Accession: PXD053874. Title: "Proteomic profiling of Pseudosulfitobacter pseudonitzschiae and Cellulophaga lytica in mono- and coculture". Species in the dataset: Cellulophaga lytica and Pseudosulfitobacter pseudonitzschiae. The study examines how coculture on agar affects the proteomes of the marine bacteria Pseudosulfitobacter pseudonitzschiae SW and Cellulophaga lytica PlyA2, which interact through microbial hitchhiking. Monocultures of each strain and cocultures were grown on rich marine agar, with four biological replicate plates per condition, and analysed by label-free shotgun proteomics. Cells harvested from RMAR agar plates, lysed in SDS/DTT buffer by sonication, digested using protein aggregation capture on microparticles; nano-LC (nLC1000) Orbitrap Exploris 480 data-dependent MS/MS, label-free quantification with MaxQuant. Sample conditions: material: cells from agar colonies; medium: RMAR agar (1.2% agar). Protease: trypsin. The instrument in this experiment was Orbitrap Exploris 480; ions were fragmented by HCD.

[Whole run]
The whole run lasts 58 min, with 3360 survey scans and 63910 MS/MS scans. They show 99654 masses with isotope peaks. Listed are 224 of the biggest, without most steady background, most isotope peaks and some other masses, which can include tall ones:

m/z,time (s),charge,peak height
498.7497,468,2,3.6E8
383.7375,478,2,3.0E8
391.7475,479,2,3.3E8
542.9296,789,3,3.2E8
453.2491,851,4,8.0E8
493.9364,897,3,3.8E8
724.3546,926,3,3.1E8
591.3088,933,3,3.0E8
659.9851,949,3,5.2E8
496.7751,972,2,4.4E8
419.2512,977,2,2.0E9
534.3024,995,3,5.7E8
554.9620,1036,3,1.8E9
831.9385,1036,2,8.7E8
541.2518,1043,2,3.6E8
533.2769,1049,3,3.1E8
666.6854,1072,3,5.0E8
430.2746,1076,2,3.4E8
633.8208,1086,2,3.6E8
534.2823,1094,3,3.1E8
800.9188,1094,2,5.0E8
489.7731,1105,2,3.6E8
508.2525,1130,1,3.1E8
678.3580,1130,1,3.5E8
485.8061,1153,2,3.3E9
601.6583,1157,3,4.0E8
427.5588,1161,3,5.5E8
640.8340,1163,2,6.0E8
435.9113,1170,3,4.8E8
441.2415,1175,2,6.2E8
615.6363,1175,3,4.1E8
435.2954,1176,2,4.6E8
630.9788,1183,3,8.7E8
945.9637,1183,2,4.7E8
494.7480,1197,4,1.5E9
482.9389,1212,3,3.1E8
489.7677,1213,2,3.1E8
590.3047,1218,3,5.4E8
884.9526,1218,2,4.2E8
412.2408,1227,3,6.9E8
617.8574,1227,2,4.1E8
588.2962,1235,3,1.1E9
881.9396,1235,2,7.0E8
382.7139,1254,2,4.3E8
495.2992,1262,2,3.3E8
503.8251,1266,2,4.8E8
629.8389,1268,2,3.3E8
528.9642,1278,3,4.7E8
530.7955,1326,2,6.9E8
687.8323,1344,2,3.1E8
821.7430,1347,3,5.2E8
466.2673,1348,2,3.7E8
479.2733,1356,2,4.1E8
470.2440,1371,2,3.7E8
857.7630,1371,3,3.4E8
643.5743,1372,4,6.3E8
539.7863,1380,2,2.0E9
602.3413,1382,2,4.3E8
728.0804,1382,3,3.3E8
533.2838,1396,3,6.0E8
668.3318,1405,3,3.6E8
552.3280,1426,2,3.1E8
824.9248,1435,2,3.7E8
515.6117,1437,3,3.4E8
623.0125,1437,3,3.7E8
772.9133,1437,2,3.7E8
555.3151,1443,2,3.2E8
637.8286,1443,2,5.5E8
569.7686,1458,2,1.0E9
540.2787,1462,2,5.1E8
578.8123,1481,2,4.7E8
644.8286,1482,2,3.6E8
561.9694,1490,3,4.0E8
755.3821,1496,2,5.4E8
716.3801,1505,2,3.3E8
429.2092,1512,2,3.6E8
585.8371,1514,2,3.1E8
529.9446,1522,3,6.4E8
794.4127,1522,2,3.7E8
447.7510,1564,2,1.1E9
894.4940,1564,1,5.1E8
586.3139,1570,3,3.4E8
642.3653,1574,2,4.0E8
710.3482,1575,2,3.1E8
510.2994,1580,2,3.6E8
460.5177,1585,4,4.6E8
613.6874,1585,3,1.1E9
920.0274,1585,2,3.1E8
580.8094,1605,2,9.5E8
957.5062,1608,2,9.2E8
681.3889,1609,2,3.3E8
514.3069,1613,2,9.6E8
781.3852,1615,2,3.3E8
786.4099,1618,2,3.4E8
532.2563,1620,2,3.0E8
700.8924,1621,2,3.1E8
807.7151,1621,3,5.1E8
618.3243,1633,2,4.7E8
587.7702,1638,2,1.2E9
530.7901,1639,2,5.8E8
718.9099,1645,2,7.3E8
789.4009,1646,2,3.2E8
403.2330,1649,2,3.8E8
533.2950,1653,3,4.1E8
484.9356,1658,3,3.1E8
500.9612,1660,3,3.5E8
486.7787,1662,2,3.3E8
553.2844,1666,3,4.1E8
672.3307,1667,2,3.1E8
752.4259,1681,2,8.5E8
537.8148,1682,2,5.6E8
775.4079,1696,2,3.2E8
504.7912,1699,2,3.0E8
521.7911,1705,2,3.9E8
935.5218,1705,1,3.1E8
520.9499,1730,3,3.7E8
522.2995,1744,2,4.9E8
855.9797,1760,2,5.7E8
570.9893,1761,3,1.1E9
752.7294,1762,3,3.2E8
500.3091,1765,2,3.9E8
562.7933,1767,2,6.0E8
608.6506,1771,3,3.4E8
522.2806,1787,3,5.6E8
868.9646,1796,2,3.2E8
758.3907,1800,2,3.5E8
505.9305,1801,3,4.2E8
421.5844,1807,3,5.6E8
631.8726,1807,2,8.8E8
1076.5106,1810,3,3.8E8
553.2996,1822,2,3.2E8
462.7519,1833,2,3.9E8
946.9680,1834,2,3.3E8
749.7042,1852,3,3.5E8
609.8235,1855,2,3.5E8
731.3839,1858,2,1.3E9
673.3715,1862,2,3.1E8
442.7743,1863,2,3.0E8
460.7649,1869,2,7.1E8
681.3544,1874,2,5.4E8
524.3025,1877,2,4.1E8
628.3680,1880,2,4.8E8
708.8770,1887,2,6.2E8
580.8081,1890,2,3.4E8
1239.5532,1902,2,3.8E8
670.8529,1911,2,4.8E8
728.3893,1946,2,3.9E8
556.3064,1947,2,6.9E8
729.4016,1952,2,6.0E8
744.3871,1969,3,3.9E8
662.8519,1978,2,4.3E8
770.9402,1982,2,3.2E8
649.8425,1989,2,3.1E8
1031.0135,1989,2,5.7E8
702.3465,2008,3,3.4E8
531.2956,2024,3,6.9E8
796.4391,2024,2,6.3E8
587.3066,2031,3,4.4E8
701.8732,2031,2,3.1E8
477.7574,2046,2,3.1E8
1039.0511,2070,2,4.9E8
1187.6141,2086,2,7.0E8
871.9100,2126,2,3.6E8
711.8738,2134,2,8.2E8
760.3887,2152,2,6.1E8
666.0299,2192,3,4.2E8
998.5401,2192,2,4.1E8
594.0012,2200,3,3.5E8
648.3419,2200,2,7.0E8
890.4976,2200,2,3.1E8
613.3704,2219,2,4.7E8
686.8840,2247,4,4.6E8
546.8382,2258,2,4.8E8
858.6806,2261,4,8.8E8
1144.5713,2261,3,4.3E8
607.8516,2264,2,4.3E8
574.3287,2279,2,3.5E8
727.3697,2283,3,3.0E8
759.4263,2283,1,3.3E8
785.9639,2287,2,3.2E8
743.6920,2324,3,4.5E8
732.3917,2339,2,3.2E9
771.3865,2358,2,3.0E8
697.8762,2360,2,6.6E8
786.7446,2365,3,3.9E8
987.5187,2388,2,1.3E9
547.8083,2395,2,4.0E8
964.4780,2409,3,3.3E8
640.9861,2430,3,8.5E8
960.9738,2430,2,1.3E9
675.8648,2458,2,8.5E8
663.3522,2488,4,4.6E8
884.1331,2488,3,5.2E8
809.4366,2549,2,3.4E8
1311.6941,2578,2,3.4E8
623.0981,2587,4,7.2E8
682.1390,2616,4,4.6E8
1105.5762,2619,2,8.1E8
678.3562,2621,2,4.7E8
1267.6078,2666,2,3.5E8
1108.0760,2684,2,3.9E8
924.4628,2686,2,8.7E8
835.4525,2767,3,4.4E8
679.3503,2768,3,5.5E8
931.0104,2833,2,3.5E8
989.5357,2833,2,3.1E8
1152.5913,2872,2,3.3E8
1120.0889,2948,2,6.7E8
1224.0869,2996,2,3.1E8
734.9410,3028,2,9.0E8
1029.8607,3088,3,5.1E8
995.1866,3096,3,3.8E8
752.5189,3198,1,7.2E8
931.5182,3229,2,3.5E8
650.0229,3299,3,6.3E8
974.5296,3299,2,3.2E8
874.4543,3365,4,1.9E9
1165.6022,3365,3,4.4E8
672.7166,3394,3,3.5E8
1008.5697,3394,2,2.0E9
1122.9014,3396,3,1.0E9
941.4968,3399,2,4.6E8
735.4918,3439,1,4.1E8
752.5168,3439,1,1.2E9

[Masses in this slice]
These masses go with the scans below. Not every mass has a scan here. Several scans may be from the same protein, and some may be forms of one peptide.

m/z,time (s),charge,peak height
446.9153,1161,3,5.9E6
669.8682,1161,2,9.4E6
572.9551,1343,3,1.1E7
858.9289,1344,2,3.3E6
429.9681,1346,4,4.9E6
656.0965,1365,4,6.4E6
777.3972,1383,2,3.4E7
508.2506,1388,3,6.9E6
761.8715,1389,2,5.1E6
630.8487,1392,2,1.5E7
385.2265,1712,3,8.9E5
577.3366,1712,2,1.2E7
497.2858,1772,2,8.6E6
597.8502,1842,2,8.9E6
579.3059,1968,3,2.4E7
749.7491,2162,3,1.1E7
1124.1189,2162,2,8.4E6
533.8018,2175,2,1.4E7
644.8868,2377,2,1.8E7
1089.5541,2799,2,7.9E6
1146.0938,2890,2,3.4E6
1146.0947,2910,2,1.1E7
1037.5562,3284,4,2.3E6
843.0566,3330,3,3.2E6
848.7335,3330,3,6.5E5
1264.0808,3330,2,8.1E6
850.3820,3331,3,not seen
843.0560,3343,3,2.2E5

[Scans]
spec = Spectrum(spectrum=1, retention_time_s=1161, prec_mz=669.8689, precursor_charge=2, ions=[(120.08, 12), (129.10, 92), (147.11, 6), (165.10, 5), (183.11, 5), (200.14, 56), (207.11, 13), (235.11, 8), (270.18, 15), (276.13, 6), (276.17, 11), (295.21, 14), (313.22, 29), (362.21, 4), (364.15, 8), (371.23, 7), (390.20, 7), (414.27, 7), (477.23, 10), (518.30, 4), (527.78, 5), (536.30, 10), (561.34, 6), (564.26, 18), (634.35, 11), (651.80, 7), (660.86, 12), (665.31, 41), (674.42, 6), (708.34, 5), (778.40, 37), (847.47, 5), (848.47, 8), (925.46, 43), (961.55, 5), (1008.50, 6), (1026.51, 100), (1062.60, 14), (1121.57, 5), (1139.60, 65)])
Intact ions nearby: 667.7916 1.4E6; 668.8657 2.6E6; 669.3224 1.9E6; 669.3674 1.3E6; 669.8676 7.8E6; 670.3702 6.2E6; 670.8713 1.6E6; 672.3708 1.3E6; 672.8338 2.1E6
Peptide candidates:
- AKITFITSSNEK: very strong
Ions assigned: y1 (147.11), y4 (477.23), y5 (564.26), y6 (665.31), y7 (778.40), y8 (925.46), y9 (1026.51), y10 (1139.60), y11++ (634.35), b2 (200.14), b3 (313.22), b4 (414.27), b5 (561.34), b6 (674.42), y1-H2O (129.10), y9-H2O (1008.50), y10-H2O (1121.57), b2-NH3 (183.11), b3-H2O (295.21), prec-H2O++ (660.86), int. ITF (362.21), immonium F (120.08)

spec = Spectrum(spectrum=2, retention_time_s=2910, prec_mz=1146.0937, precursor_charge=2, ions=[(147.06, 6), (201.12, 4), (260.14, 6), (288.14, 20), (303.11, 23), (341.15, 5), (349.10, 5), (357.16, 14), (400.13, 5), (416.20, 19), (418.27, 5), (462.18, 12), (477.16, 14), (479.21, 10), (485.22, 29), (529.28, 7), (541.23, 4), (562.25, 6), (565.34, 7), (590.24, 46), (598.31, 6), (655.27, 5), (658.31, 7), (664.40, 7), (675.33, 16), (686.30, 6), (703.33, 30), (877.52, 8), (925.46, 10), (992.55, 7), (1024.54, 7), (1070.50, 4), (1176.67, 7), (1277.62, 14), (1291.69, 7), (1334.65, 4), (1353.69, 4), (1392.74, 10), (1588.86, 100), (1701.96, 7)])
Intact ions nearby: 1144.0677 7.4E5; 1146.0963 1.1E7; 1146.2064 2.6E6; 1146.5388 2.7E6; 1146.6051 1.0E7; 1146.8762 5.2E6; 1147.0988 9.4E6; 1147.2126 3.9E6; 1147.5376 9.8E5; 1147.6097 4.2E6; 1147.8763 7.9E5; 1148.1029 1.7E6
Peptide candidates:
- LC[+71.0371]C[+71.0371]QIPVTDAIDNVVFTVAK: strong
Ions assigned: y4 (418.27), y5 (565.34), y6 (664.40), y8 (877.52), y9 (992.55), y11 (1176.67), y12 (1291.69), y13 (1392.74), y15 (1588.86), y16 (1701.96), b2 (288.14), b3 (462.18), b4 (590.24), b5 (703.33), y2-NH3 (201.12), b5-NH3 (686.30), a2 (260.14), a4 (562.25), a5 (675.33), int. C[+71.0371]Q (303.11), int. C[+71.0371]C[+71.0371] (349.10), int. C[+71.0371]QI (416.20), int. C[+71.0371]C[+71.0371]Q (477.16)

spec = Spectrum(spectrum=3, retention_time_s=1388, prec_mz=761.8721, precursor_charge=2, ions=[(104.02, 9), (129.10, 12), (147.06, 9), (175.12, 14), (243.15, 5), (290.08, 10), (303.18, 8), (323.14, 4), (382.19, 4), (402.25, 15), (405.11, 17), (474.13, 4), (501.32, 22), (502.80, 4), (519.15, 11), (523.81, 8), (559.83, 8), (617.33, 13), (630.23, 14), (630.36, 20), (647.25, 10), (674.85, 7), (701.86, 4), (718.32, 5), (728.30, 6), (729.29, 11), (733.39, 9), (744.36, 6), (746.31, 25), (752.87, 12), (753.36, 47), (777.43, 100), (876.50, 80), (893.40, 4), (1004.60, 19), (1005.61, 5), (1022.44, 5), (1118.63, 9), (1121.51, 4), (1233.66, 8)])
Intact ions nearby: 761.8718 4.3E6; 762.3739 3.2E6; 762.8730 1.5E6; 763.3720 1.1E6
Peptide candidates:
- C[+71.0371]DDNKVFEVVQR: strong
Ions assigned: y1 (175.12), y2 (303.18), y3 (402.25), y4 (501.32), y5 (630.36), y6 (777.43), y7 (876.50), y8 (1004.60), y8++ (502.80), y9 (1118.63), y9++ (559.83), y10 (1233.66), y10++ (617.33), y11++ (674.85), b2 (290.08), b3 (405.11), b4 (519.15), b5 (647.25), b6 (746.31), b8 (1022.44), b9 (1121.51), b5-NH3 (630.23), b6-H2O (728.30), b6-NH3 (729.29), a1 (147.06), a6 (718.32), prec-H2O++ (752.87), prec-NH3++ (753.36), int. NK (243.15)

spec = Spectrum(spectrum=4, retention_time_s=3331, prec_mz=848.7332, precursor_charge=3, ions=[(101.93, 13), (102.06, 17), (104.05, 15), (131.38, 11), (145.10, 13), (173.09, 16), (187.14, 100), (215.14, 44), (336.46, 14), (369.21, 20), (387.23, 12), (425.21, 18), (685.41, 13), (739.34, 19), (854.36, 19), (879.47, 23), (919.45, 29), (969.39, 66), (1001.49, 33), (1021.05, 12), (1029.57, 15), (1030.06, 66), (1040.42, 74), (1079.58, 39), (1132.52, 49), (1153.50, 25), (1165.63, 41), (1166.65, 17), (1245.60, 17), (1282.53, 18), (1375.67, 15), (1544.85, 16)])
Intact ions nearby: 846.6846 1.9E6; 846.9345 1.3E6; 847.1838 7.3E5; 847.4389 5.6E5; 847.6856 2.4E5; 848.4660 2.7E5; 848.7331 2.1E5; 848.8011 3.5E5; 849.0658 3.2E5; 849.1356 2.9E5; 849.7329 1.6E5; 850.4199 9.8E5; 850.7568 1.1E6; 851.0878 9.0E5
Peptide candidates:
- VGVASEIETDM(ox)LELADDANEYSR selected as M+1: strong
Ions assigned: y3 (425.21), y6 (739.34), y7 (854.36), y8 (969.39), y9 (1040.42), y10 (1153.50), y11 (1282.53), b10 (1001.49), immonium E (102.06), immonium M (104.05)

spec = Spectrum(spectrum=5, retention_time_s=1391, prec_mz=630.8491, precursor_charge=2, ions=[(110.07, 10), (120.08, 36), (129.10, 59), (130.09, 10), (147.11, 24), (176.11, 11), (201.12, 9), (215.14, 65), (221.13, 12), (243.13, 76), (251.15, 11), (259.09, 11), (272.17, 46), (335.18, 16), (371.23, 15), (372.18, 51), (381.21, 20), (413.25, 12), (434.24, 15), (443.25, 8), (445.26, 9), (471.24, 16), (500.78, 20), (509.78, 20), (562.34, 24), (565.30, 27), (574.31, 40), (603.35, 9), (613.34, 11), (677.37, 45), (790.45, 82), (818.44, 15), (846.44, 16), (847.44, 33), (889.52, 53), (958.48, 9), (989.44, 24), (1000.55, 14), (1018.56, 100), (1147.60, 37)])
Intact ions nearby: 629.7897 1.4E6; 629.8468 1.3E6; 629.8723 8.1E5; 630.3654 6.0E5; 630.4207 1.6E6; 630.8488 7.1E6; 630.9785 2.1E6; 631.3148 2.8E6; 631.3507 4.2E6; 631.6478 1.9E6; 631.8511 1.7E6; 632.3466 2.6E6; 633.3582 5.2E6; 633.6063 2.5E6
Peptide candidates:
- IEEVLDKVGMK: very strong
Ions assigned: y1 (147.11), y3 (335.18), y4 (434.24), y5 (562.34), y6 (677.37), y7 (790.45), y8 (889.52), y8++ (445.26), y9 (1018.56), y9++ (509.78), y10 (1147.60), y10++ (574.31), b2 (243.13), b3 (372.18), b4 (471.24), y1-H2O (129.10), y1-NH3 (130.09), y9-H2O (1000.55), y9-H2O++ (500.78), y10-H2O++ (565.30), a2 (215.14), a4 (443.25), int. EE (259.09)

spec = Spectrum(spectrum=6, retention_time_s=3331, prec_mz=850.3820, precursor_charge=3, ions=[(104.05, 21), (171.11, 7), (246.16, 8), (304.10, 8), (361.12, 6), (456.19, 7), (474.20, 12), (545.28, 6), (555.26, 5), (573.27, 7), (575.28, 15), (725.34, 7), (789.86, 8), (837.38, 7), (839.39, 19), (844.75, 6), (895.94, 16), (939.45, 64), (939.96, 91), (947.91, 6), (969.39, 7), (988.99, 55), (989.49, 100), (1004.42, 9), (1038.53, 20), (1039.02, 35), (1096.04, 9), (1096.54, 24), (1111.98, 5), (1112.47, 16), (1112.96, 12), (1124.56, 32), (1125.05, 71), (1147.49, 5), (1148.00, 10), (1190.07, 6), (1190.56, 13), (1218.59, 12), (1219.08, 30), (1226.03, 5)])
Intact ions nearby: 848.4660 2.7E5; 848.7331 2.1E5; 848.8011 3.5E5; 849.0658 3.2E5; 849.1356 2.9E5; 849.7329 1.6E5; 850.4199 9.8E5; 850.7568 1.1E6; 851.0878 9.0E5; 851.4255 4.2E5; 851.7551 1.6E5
Peptide candidates:
- VGVASEIETDMLELADDANEYSR, carrying a sodium ion in place of a proton (+21.982 Da) at an undetermined site: weak
Ions assigned: y8 (969.39), y19++ (1111.98), y20++ (1147.49), immonium M (104.05), y20++ iso1 (1148.00)

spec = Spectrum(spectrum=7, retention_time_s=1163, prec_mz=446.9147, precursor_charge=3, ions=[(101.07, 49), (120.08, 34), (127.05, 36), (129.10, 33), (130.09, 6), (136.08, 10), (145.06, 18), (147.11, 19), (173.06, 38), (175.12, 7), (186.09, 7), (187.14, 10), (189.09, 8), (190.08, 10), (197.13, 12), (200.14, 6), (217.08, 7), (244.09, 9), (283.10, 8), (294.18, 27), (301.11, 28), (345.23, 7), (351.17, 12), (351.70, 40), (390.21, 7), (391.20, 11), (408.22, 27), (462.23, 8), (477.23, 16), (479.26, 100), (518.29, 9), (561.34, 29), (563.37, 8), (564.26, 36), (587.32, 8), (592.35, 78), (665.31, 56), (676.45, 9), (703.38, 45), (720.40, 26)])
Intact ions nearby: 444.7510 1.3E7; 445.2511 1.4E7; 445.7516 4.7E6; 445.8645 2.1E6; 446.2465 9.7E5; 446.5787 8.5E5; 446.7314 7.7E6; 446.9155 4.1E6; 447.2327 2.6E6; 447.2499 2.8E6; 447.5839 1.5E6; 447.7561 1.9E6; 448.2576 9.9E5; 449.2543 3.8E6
Same neutral mass as scan 1, in a different charge state and at about the same time. Shared peaks include scan 1's b2, b5, y1, y4, y5 and y6.
Peptide candidates:
- AKITFITSSNEK: very strong
Ions assigned: y1 (147.11), y4 (477.23), y5 (564.26), y6 (665.31), b2 (200.14), b5 (561.34), y1-H2O (129.10), y1-NH3 (130.09), immonium F (120.08)
Probably co-isolated: GDQLANFK (2+), giving b2 (173.06), y2 (294.18), b3 (301.11), y3 (408.22), y4 (479.26), y5 (592.35), y6 (720.40)

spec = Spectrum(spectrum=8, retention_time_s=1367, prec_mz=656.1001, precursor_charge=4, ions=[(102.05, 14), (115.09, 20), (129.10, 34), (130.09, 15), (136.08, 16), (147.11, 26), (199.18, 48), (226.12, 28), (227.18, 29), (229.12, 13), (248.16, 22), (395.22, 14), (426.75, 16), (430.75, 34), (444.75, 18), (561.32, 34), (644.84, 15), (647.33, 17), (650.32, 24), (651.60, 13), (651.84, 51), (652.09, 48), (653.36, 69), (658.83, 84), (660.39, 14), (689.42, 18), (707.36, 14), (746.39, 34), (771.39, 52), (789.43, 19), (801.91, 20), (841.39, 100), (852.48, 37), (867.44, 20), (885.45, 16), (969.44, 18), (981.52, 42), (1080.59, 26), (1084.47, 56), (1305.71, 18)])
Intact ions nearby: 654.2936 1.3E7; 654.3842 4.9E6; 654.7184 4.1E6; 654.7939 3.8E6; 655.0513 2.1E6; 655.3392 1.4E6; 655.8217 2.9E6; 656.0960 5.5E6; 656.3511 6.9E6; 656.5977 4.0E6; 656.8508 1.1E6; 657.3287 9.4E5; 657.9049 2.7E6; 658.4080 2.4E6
Peptide candidates:
- TLGNKYAEEGLQVHLIDQRNHGK selected as M+1: very weak
Ions assigned: y1 (147.11), y9 (1080.59), y1-H2O (129.10), y1-NH3 (130.09), immonium E (102.05), immonium Y (136.08)

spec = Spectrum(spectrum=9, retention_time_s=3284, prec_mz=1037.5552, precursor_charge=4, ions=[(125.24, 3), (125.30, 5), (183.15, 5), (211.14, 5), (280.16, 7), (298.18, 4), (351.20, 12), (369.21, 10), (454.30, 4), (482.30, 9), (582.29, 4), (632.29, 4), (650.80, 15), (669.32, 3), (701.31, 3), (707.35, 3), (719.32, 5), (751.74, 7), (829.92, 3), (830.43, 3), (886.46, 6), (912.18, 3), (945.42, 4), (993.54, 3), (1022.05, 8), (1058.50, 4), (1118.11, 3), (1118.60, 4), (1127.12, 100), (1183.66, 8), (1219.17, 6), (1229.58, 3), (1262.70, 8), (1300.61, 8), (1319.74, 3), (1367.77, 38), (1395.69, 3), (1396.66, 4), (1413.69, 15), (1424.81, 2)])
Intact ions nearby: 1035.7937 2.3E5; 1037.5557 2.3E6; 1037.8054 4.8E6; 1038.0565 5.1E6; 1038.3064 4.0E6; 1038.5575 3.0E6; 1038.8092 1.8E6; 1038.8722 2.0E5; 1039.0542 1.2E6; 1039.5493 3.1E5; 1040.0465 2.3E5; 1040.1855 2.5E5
Peptide candidates: no peptide assigned

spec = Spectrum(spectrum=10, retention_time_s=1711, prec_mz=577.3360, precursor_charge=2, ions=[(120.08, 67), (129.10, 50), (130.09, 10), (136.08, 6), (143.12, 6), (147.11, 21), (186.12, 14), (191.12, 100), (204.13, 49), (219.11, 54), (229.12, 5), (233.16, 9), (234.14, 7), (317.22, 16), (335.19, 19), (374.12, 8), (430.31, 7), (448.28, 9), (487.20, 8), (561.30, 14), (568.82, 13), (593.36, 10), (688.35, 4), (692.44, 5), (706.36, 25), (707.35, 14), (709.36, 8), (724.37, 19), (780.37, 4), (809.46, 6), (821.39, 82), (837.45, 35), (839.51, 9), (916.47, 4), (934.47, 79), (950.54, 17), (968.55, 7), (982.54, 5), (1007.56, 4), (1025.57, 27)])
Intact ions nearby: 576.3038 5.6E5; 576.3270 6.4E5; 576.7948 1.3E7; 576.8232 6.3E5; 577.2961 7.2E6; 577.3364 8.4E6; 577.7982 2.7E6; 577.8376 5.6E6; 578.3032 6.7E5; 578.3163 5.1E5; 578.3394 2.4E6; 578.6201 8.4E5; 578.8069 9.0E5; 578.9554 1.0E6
Peptide candidates:
- KGEFVYLIGK: very strong
Ions assigned: y1 (147.11), y2 (204.13), y3 (317.22), y5 (593.36), y6 (692.44), y7 (839.51), y8 (968.55), y9 (1025.57), b2 (186.12), b5 (561.30), b6 (724.37), b7 (837.45), b8 (950.54), b9 (1007.56), y1-H2O (129.10), y1-NH3 (130.09), b6-H2O (706.36), a7 (809.46), prec-NH3++ (568.82), immonium F (120.08), immonium Y (136.08)
Probably co-isolated: AFLDEELTSK (2+), giving b2 (219.11), y2 (234.14), y3 (335.19), y4 (448.28), y7 (821.39), y8 (934.47)

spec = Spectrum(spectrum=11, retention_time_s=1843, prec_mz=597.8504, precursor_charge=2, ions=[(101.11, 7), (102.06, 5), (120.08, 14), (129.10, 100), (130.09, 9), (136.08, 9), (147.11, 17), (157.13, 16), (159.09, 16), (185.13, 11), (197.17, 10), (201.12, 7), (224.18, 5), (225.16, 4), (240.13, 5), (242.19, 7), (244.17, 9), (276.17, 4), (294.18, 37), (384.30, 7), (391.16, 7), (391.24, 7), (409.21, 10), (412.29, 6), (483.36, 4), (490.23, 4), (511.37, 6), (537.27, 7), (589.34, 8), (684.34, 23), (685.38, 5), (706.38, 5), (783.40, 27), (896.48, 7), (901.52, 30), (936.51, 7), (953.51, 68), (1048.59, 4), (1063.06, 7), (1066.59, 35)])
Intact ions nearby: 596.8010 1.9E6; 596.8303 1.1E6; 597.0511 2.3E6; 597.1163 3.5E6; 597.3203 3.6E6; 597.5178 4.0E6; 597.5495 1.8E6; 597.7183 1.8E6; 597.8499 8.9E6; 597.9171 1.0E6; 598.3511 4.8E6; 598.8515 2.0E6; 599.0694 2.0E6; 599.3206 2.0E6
Peptide candidates:
- KLGIVFQDFK: very strong
Ions assigned: y1 (147.11), y2 (294.18), y3 (409.21), y4 (537.27), y5 (684.34), y6 (783.40), y8 (953.51), y9 (1066.59), b2 (242.19), b4 (412.29), b5 (511.37), b8 (901.52), b9 (1048.59), y1-H2O (129.10), y1-NH3 (130.09), y2-H2O (276.17), b2-H2O (224.18), b2-NH3 (225.16), a1 (101.11), a4 (384.30), a5 (483.36), prec-NH3++ (589.34), int. FQD (391.16), immonium F (120.08)

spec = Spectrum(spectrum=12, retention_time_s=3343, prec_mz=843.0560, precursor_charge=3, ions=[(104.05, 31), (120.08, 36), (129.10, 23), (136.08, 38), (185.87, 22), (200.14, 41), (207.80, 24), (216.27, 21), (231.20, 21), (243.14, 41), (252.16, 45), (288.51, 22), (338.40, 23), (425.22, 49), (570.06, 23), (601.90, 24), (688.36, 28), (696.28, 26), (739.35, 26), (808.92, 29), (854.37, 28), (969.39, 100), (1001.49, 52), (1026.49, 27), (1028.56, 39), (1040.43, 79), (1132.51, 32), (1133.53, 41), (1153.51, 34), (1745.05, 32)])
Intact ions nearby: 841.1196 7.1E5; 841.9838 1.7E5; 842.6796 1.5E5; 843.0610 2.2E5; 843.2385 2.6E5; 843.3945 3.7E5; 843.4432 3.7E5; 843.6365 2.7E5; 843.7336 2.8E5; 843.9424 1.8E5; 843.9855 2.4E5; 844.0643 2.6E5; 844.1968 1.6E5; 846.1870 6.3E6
Peptide candidates:
- VGVASEIETDMLELADDANEYSR: strong
Ions assigned: y3 (425.22), y7 (854.37), y8 (969.39), y9 (1040.43), y10 (1153.51), b10 (1001.49), b11 (1132.51), a2 (129.10), int. EI (243.14), immonium M (104.05), immonium Y (136.08), b11 iso1 (1133.53)

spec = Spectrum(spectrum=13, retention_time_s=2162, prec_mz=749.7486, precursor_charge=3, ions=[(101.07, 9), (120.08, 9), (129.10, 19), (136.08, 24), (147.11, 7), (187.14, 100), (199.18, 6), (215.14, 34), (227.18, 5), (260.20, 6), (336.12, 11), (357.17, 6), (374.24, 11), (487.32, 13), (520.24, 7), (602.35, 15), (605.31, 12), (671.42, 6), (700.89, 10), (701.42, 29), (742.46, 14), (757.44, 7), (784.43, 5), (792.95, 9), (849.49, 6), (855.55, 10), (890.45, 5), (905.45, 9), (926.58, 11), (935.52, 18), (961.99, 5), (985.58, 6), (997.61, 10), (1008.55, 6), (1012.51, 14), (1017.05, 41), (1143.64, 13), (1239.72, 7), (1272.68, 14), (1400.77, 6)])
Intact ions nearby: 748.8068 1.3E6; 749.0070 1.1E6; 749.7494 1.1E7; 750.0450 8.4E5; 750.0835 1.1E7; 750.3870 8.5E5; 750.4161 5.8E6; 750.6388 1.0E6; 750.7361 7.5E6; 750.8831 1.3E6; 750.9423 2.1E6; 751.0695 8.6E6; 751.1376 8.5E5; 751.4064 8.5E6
Peptide candidates:
- TLYGDLALKEGTGNIVDINLK: very strong
Ions assigned: y1 (147.11), y2 (260.20), y3 (374.24), y4 (487.32), y5 (602.35), y6 (701.42), y11 (1143.64), y12 (1272.68), y13 (1400.77), y13++ (700.89), y14++ (757.44), y15++ (792.95), y16++ (849.49), y18++ (935.52), y19++ (1017.05), b2 (215.14), y1-H2O (129.10), a2 (187.14), int. YGD (336.12), immonium Y (136.08)
Probably co-isolated: IFGGQAAIAGNILVR (2+), giving y6 (671.42), y7 (742.46), y8 (855.55), y9 (926.58), y10 (997.61), y13 (1239.72)

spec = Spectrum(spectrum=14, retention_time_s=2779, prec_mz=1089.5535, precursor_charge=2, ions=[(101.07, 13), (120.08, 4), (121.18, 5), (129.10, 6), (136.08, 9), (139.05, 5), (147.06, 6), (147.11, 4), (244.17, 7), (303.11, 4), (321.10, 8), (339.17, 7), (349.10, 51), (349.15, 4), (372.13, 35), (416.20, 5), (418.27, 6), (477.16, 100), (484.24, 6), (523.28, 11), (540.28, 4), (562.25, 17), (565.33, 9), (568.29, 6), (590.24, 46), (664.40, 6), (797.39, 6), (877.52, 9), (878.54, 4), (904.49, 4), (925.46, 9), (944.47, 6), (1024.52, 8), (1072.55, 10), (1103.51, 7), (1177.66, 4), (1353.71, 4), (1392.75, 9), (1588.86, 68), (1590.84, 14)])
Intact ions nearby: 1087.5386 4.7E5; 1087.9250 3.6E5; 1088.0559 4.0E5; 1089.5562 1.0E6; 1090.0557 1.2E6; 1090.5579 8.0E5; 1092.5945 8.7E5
Against scan 2, this peptide measures about 113.08 Da lighter. The peaks in common include that scan's y4, y5, y6, y8, y13 and y15. Moved by the same mass: that scan's b3 to 349.10 (b2 here), b4 to 477.16 (b3 here), b5 to 590.24 (b4 here).
Peptide candidates:
- C[+71.0371]C[+71.0371]QIPVTDAIDNVVFTVAK: strong
Ions assigned: y1 (147.11), y4 (418.27), y5 (565.33), y6 (664.40), y8 (877.52), y13 (1392.75), y15 (1588.86), b2 (349.10), b3 (477.16), b4 (590.24), y1-H2O (129.10), a1 (147.06), a2 (321.10), a4 (562.25), int. C[+71.0371]Q (303.11), int. C[+71.0371]QI (416.20), int. PVTDA (484.24), immonium Q (101.07), immonium F (120.08)

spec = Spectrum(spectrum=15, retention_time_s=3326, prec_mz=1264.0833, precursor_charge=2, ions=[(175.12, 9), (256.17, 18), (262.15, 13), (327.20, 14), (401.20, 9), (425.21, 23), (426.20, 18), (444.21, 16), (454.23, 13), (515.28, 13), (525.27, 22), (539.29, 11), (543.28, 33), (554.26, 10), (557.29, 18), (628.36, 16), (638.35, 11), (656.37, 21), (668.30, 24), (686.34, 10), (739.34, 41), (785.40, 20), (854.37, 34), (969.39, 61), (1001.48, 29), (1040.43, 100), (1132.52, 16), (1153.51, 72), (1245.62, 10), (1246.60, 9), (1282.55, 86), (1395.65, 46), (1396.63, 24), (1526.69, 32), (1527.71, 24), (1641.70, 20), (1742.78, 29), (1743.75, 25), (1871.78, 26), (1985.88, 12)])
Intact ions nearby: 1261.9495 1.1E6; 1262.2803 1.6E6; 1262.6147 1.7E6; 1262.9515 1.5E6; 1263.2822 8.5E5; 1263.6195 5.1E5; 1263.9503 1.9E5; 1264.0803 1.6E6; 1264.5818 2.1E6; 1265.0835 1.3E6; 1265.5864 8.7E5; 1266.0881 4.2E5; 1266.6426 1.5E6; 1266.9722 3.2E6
Same neutral mass as scan 12, in a different charge state and at about the same time. Recurring here: scan 12's b10, b11, y3, y7, y8, y9 and y10.
Peptide candidates:
- VGVASEIETDMLELADDANEYSR: very strong
Ions assigned: y1 (175.12), y2 (262.15), y3 (425.21), y4 (554.26), y5 (668.30), y6 (739.34), y7 (854.37), y8 (969.39), y9 (1040.43), y10 (1153.51), y11 (1282.55), y12 (1395.65), y13 (1526.69), y14 (1641.70), y16 (1871.78), b3 (256.17), b4 (327.20), b6 (543.28), b7 (656.37), b8 (785.40), b10 (1001.48), b11 (1132.52), b6-H2O (525.27), b7-H2O (638.35), a6 (515.28), a7 (628.36), int. ASEI (401.20)

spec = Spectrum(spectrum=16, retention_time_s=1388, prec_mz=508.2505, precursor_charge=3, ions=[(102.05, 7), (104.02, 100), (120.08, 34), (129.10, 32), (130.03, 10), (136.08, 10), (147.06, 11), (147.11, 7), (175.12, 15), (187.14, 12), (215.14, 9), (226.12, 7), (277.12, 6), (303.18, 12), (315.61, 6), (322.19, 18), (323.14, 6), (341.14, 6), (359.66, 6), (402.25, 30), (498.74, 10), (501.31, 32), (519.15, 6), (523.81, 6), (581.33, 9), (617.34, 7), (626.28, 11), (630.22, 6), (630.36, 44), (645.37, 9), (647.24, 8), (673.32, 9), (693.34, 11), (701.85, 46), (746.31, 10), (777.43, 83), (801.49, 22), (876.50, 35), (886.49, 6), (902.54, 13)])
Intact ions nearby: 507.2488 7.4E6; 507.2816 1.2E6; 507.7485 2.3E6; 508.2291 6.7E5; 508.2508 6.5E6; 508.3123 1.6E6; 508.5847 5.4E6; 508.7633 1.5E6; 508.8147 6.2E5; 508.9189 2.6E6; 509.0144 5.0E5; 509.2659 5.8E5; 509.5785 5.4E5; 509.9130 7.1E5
Same neutral mass as scan 3, at another charge and at about the same time. The peaks in common include scan 3's y1, y2, y3, y4, y5, y6, y7 and y10++.
Peptide candidates:
- C[+71.0371]DDNKVFEVVQR: strong
Ions assigned: y1 (175.12), y2 (303.18), y3 (402.25), y4 (501.31), y5 (630.36), y6 (777.43), y7 (876.50), y10++ (617.34), b4 (519.15), b5 (647.24), b6 (746.31), b5-NH3 (630.22), b5-NH3++ (315.61), a1 (147.06), int. FE (277.12), immonium E (102.05), immonium F (120.08)

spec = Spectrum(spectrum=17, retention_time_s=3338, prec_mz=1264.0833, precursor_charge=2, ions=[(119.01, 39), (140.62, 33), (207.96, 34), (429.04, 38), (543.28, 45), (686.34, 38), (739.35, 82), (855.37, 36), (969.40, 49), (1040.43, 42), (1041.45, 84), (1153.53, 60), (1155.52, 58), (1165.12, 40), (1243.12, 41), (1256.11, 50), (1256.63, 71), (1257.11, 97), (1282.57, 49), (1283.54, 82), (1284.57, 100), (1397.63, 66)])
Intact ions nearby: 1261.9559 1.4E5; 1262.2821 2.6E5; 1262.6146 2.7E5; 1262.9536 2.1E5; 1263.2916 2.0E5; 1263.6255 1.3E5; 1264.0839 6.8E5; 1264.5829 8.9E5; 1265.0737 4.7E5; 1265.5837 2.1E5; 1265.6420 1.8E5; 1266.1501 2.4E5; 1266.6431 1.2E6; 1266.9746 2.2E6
The same precursor as scan 15 and at about the same time. Shared peaks include that scan's b6, y6, y8, y9, y10 and y11.
Peptide candidates:
- VGVASEIETDMLELADDANEYSR: strong
Ions assigned: y6 (739.35), y8 (969.40), y9 (1040.43), y10 (1153.53), y11 (1282.57), b6 (543.28)

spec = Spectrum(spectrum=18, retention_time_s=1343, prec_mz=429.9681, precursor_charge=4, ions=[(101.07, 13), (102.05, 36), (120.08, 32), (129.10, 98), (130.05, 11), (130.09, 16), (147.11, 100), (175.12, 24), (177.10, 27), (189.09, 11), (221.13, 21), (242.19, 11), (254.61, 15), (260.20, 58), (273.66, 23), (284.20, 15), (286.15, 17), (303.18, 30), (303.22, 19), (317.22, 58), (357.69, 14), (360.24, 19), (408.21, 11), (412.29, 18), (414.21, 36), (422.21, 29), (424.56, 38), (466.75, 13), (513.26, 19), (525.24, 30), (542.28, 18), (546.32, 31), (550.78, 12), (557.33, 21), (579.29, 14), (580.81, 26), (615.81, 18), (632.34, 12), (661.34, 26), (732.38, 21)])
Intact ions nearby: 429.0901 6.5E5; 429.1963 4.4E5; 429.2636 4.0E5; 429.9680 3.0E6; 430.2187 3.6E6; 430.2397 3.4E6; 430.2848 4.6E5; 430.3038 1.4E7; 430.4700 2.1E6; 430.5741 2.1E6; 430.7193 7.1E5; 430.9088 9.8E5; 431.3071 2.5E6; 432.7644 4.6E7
Peptide candidates:
- GFKFPHELSGGEQQR: strong
Ions assigned: y1 (175.12), y2 (303.18), b6++ (357.69), b7++ (422.21), b10++ (550.78), b11++ (579.29), y2-NH3 (286.15), y3-NH3 (414.21), b9-H2O++ (513.26), a2 (177.10), immonium Q (101.07), immonium E (102.05), immonium F (120.08)

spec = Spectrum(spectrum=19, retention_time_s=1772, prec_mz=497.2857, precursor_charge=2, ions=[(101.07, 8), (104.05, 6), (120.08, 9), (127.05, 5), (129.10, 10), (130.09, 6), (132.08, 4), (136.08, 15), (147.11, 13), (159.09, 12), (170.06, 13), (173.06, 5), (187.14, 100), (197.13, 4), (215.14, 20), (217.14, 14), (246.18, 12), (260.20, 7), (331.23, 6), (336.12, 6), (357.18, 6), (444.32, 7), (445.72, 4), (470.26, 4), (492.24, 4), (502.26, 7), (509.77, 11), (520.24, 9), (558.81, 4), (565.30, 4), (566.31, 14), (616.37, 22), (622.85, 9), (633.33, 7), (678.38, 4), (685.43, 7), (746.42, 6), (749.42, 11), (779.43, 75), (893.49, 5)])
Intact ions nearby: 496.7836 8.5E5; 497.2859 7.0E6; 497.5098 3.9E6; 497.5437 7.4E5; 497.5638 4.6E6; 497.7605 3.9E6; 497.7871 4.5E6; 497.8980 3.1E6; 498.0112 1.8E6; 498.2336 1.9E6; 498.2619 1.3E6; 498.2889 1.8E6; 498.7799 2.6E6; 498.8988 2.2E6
Relative to scan 13, the neutral mass is about 1253.67 Da lighter. Recurring here: that scan's b2, y1 and y2.
Peptide candidates:
- TLYGDLALK: very strong
Ions assigned: y1 (147.11), y2 (260.20), y3 (331.23), y4 (444.32), y6 (616.37), y7 (779.43), b2 (215.14), y1-H2O (129.10), y1-NH3 (130.09), b2-H2O (197.13), a2 (187.14), int. GD (173.06), int. YGD (336.12), int. GDLA (357.18), immonium Y (136.08)

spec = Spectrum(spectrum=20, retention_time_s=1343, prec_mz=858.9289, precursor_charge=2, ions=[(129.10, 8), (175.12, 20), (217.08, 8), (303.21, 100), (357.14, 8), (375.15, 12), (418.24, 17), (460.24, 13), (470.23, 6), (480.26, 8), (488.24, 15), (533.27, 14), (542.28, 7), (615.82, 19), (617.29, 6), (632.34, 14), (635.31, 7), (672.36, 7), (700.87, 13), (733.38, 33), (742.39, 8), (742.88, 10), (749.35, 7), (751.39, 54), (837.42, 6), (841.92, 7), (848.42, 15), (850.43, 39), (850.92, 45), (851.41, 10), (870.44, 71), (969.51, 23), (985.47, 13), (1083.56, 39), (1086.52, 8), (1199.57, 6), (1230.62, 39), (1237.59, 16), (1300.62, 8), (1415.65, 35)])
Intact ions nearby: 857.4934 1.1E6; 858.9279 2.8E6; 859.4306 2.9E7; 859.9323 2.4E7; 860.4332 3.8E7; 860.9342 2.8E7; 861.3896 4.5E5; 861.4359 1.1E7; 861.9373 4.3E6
Peptide candidates:
- GFKFPHELSGGEQQR: weak
Ions assigned: y1 (175.12), y5 (617.29), y11 (1237.59), b4 (480.26), y9-H2O (985.47), b12-NH3++ (635.31), prec-NH3++ (850.43), prec-NH3++ iso1 (850.92)
Probably co-isolated: TDTGLFNVHTVDDKR (2+), giving b2 (217.08), y2 (303.21), b4 (375.15), y3 (418.24), b5 (488.24), y4 (533.27), y5 (632.34), y6 (733.38), b7 (749.35), b8 (848.42), y7 (870.44), y8 (969.51), y9 (1083.56), b10 (1086.52), y10 (1230.62), b12 (1300.62), b13 (1415.65)

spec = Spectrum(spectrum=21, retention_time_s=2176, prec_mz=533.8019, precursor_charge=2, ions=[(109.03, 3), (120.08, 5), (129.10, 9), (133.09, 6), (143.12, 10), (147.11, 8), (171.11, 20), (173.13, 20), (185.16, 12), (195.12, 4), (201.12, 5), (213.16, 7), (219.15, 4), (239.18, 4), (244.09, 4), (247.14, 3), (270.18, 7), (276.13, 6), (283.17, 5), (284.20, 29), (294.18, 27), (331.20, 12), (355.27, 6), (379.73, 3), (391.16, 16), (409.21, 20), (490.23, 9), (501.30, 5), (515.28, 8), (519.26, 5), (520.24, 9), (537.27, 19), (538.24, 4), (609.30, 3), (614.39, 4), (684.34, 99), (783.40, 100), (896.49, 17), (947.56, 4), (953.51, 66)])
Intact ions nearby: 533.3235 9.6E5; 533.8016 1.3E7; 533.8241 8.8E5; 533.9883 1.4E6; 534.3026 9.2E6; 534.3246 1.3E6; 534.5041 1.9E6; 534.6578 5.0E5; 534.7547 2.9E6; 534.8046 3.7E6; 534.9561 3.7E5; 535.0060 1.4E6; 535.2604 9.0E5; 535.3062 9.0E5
Compared with scan 11, the neutral mass is about 128.10 Da lighter. Recurring here: that scan's y1, y2, y3, y4, y5, y6 and y8. Moved by the same mass: that scan's b4 to 284.20 (b3 here).
Peptide candidates:
- LGIVFQDFK: very strong
Ions assigned: y1 (147.11), y2 (294.18), y3 (409.21), y4 (537.27), y5 (684.34), y6 (783.40), y7 (896.49), y8 (953.51), b2 (171.11), b3 (284.20), y1-H2O (129.10), y4-H2O (519.26), y4-NH3 (520.24), a2 (143.12), int. IV-CO (185.16), int. IV (213.16), int. VF-CO (219.15), int. QD (244.09), int. VF (247.14), int. GIV (270.18), int. FQ (276.13), int. VFQD (490.23), immonium F (120.08)

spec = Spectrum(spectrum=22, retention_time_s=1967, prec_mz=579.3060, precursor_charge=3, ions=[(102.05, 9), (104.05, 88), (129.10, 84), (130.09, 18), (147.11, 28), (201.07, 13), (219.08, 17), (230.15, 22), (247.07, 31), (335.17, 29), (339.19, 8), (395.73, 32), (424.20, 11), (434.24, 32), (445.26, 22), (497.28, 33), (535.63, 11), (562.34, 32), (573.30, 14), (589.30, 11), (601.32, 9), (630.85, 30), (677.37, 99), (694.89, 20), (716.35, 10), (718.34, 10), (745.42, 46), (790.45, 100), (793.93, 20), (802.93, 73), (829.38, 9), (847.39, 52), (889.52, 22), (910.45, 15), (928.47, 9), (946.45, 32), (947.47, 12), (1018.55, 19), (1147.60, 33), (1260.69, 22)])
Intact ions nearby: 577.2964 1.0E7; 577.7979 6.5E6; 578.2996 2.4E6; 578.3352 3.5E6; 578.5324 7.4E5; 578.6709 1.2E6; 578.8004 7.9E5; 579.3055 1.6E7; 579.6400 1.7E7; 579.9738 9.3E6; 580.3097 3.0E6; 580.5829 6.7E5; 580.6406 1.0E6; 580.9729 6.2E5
Against scan 5, this peptide measures about 475.21 Da heavier. Shared peaks include that scan's y4, y5, y6, y7, y8, y8++, y9 and y10. Shifted by that mass: scan 5's b2 to 718.34 (b6 here), b3 to 847.39 (b7 here), b4 to 946.45 (b8 here).
Peptide candidates:
- MDTKIEEVLDKVGMK: very strong
Ions assigned: y1 (147.11), y3 (335.17), y4 (434.24), y5 (562.34), y6 (677.37), y6++ (339.19), y7 (790.45), y7++ (395.73), y8 (889.52), y8++ (445.26), y9 (1018.55), y10 (1147.60), y11 (1260.69), y11++ (630.85), y12++ (694.89), y13++ (745.42), y13+++ (497.28), y14++ (802.93), y14+++ (535.63), b2 (247.07), b5 (589.30), b6 (718.34), b7 (847.39), b7++ (424.20), b8 (946.45), y1-H2O (129.10), y1-NH3 (130.09), y14-H2O++ (793.93), b7-H2O (829.38), a2 (219.08), prec-H2O+++ (573.30), int. TK (230.15), immonium E (102.05), immonium M (104.05)

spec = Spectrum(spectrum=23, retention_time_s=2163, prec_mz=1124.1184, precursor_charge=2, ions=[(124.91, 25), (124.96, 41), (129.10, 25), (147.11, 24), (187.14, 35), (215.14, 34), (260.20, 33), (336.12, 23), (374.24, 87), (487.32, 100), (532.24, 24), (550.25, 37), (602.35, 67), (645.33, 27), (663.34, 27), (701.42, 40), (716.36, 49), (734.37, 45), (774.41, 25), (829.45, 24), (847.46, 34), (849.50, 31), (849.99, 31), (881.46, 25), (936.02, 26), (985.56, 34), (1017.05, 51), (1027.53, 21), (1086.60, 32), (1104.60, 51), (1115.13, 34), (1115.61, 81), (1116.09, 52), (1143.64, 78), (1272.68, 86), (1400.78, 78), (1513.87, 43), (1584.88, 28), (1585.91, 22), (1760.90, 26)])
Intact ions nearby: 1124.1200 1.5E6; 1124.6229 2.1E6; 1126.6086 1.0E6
The same neutral mass as scan 13, at another charge and at about the same time. Shared peaks include that scan's y4, y5, y6, y11, y12, y13, y16++ and y19++.
Peptide candidates:
- TLYGDLALKEGTGNIVDINLK: very strong
Ions assigned: y1 (147.11), y2 (260.20), y3 (374.24), y4 (487.32), y5 (602.35), y6 (701.42), y9 (985.56), y11 (1143.64), y12 (1272.68), y13 (1400.78), y14 (1513.87), y16++ (849.50), y19++ (1017.05), b2 (215.14), b5 (550.25), b6 (663.34), b7 (734.37), b8 (847.46), b10 (1104.60), b17 (1760.90), y1-H2O (129.10), b5-H2O (532.24), b6-H2O (645.33), b7-H2O (716.36), b8-H2O (829.45), a2 (187.14), prec-NH3++ (1115.61), int. YGD (336.12)

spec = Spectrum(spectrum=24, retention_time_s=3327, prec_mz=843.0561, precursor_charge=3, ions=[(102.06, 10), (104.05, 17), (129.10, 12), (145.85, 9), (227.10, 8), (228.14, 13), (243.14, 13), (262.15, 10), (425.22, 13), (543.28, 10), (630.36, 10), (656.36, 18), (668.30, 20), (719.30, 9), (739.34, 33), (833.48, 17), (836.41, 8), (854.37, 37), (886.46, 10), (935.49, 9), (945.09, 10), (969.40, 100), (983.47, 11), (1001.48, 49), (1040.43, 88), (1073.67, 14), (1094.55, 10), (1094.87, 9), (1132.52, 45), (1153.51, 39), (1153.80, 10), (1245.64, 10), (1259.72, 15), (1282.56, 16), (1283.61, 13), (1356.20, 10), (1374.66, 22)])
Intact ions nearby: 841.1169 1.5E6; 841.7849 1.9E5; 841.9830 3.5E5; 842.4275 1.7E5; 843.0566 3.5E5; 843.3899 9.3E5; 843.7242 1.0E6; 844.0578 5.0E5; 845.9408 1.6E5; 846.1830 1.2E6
Same precursor as scan 12 and at about the same time. Recurring here: scan 12's b10, b11, y3, y7, y8, y9 and y10.
Peptide candidates:
- VGVASEIETDMLELADDANEYSR: very strong
Ions assigned: y2 (262.15), y3 (425.22), y5 (668.30), y6 (739.34), y7 (854.37), y8 (969.40), y9 (1040.43), y10 (1153.51), y11 (1282.56), b6 (543.28), b7 (656.36), b9 (886.46), b10 (1001.48), b11 (1132.52), b13 (1374.66), b10-H2O (983.47), a2 (129.10), int. GVA (228.14), int. EI (243.14), immonium E (102.06), immonium M (104.05)

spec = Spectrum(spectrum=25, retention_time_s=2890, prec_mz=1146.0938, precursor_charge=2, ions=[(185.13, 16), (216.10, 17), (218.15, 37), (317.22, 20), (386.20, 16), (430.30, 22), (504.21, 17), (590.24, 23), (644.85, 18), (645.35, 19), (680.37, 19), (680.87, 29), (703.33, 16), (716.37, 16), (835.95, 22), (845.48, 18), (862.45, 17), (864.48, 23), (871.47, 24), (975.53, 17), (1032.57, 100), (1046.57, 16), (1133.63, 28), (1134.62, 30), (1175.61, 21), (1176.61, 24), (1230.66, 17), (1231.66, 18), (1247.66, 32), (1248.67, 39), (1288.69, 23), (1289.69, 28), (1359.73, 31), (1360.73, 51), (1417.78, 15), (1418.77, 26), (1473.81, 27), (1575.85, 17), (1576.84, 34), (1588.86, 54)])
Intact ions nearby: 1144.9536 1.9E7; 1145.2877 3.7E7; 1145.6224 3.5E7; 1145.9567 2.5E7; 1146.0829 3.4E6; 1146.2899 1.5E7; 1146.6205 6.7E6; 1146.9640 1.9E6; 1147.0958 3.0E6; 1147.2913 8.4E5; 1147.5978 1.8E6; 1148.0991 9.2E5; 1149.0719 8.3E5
The same precursor as scan 2 and at about the same time. Recurring here: that scan's b4, b5 and y15.
Peptide candidates:
- LC[+71.0371]C[+71.0371]QIPVTDAIDNVVFTVAK: weak
Ions assigned: y2 (218.15), y3 (317.22), y15 (1588.86), b4 (590.24), b5 (703.33)
Probably co-isolated: ALENSLPHLAELALGGTAVGTGLNTPAGYDVLVAK (3+), giving b2 (185.13), y4 (430.30), y8 (864.48), b9 (975.53), y10 (1032.57), b10 (1046.57), y11 (1133.63), b11 (1175.61), y12 (1247.66), b12 (1288.69), b13 (1359.73), y14 (1417.78), y16 (1575.85)

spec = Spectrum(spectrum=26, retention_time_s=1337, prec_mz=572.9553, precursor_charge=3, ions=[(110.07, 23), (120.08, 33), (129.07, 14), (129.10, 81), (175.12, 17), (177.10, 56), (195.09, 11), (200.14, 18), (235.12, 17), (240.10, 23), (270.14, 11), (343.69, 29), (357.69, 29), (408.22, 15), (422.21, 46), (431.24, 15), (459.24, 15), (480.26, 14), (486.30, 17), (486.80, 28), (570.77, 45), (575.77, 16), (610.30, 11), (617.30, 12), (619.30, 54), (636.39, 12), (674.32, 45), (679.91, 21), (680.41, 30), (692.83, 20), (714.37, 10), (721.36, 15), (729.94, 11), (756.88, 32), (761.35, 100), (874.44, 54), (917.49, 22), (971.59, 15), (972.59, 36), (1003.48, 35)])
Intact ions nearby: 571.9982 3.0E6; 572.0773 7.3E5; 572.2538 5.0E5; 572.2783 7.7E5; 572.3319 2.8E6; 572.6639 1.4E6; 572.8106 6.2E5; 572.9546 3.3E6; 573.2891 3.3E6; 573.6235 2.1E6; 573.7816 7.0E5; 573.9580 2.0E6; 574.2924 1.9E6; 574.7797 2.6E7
The same neutral mass as scan 18, at another charge and at about the same time. Shared peaks include scan 18's b6++, b7++ and y1.
Peptide candidates:
- GFKFPHELSGGEQQR: very strong
Ions assigned: y1 (175.12), y3 (431.24), y5 (617.30), y6 (674.32), y7 (761.35), y8 (874.44), y9 (1003.48), y10++ (570.77), y11++ (619.30), y12++ (692.83), y13++ (756.88), b4 (480.26), b6 (714.37), b6++ (357.69), b7++ (422.21), y11-H2O++ (610.30), a2 (177.10), int. PH (235.12), immonium H (110.07), immonium F (120.08)

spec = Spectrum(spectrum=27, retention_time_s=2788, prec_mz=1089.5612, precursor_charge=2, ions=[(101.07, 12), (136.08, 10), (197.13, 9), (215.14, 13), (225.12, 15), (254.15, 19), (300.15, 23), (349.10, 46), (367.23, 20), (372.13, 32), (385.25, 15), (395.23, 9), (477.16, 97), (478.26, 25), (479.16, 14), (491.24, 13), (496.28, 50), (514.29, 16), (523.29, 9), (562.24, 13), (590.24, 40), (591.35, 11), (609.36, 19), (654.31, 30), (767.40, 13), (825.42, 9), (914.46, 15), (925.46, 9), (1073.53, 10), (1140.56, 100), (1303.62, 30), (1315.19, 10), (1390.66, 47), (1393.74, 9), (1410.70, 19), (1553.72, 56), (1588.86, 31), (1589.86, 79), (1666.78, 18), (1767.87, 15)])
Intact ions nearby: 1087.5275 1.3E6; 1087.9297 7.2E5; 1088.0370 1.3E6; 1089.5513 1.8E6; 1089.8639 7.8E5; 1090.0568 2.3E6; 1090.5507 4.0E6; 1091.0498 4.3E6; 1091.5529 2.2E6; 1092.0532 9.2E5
Same neutral mass and time as scan 14, whose b2, b3, b4 and y15 recur. So it is probably the same peptide, though this scan can't settle it alone.
Peptide candidates: unknown

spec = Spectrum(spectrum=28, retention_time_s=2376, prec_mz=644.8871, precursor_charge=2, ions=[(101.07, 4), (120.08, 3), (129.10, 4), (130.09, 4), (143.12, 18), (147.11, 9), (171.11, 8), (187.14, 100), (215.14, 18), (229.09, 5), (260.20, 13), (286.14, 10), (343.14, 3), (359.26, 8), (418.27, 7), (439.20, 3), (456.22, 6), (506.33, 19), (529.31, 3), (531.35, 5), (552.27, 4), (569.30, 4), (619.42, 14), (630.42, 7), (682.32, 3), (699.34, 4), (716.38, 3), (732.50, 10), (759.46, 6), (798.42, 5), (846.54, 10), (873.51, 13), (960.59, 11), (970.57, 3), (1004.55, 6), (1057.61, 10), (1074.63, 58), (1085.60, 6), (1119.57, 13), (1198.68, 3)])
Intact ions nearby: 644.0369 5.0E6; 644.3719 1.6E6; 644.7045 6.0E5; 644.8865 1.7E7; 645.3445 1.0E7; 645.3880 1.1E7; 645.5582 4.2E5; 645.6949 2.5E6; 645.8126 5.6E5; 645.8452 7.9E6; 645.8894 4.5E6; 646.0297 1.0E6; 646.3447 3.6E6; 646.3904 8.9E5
Peptide candidates:
- TINNNLLFVLK: very strong
Ions assigned: y1 (147.11), y2 (260.20), y3 (359.26), y4 (506.33), y5 (619.42), y6 (732.50), y7 (846.54), y8 (960.59), y9 (1074.63), b2 (215.14), y1-H2O (129.10), y1-NH3 (130.09), y9-NH3 (1057.61), y9-NH3++ (529.31), a2 (187.14), int. NN (229.09), int. NNN (343.14), int. INNN (456.22), immonium F (120.08)
Probably co-isolated: GLDMNEVLSLAK (2+), giving b2 (171.11), b3 (286.14), y4 (418.27), y6 (630.42), y7 (759.46), y8 (873.51), y10 (1119.57)

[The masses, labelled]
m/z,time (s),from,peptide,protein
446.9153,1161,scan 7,AKITFITSSNEK,Ferredoxin (F0RI22)
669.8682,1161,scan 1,AKITFITSSNEK,Ferredoxin (F0RI22)
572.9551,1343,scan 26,GFKFPHELSGGEQQR,Cell division ATP-binding protein FtsE (F0RGB4)
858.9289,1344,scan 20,GFKFPHELSGGEQQR (uncertain),"Cell division ATP-binding protein FtsE (F0RGB4), if the peptide is right"
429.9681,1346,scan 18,GFKFPHELSGGEQQR,Cell division ATP-binding protein FtsE (F0RGB4)
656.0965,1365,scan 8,TLGNKYAEEGLQVHLIDQRNHGK selected as M+1 (only a guess),-
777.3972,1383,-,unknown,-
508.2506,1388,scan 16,C[+71.0371]DDNKVFEVVQR,Cell division ATP-binding protein FtsE (F0RGB4)
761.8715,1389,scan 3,C[+71.0371]DDNKVFEVVQR,Cell division ATP-binding protein FtsE (F0RGB4)
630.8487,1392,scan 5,IEEVLDKVGMK,Cell division ATP-binding protein FtsE (F0RGB4)
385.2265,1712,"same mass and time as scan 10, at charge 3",KGEFVYLIGK,Cell division ATP-binding protein FtsE (F0RGB4)
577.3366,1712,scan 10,KGEFVYLIGK,Cell division ATP-binding protein FtsE (F0RGB4)
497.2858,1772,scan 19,TLYGDLALK,Cell division ATP-binding protein FtsE (F0RGB4)
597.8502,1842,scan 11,KLGIVFQDFK,Cell division ATP-binding protein FtsE (F0RGB4)
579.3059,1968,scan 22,MDTKIEEVLDKVGMK,Cell division ATP-binding protein FtsE (F0RGB4)
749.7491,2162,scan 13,TLYGDLALKEGTGNIVDINLK,Cell division ATP-binding protein FtsE (F0RGB4)
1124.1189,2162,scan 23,TLYGDLALKEGTGNIVDINLK,Cell division ATP-binding protein FtsE (F0RGB4)
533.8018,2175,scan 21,LGIVFQDFK,Cell division ATP-binding protein FtsE (F0RGB4)
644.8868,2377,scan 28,TINNNLLFVLK,Cell division ATP-binding protein FtsE (F0RGB4)
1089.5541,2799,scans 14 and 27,C[+71.0371]C[+71.0371]QIPVTDAIDNVVFTVAK,Ferredoxin (F0RI22)
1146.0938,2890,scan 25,LC[+71.0371]C[+71.0371]QIPVTDAIDNVVFTVAK (uncertain),"Ferredoxin (F0RI22), if the peptide is right"
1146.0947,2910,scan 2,LC[+71.0371]C[+71.0371]QIPVTDAIDNVVFTVAK,Ferredoxin (F0RI22)
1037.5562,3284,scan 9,unknown,-
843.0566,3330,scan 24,VGVASEIETDMLELADDANEYSR,Ferredoxin (F0RI22)
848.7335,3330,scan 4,VGVASEIETDM(ox)LELADDANEYSR selected as M+1,Ferredoxin (F0RI22)
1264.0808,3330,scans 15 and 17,VGVASEIETDMLELADDANEYSR,Ferredoxin (F0RI22)
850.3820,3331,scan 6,VGVASEIETDMLELADDANEYSR with a sodium ion in place of a proton (+21.982 Da) (unlocalised) (only a guess),"Ferredoxin (F0RI22), if the peptide is right"
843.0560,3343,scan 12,VGVASEIETDMLELADDANEYSR,Ferredoxin (F0RI22)

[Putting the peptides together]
- Scans 1, 2, 4, 7, 12, 14, 15, 17 and 24: 4 peptides of Ferredoxin (Celly_2486, F0RI22). These scans cover residues 2-13 and 60-102 of its 102 residues. Scans 6 and 25 may belong here too.
- Scans 3, 5, 10, 11, 13, 16, 18, 19, 21, 22, 23, 26 and 28: 10 peptides of Cell division ATP-binding protein FtsE (Celly_2285, F0RGB4). These scans cover residues 30-39, 50-70, 83-92, 98-108, 118-132, 135-149 and 214-225 of its 227 residues. Scan 20 may belong here too.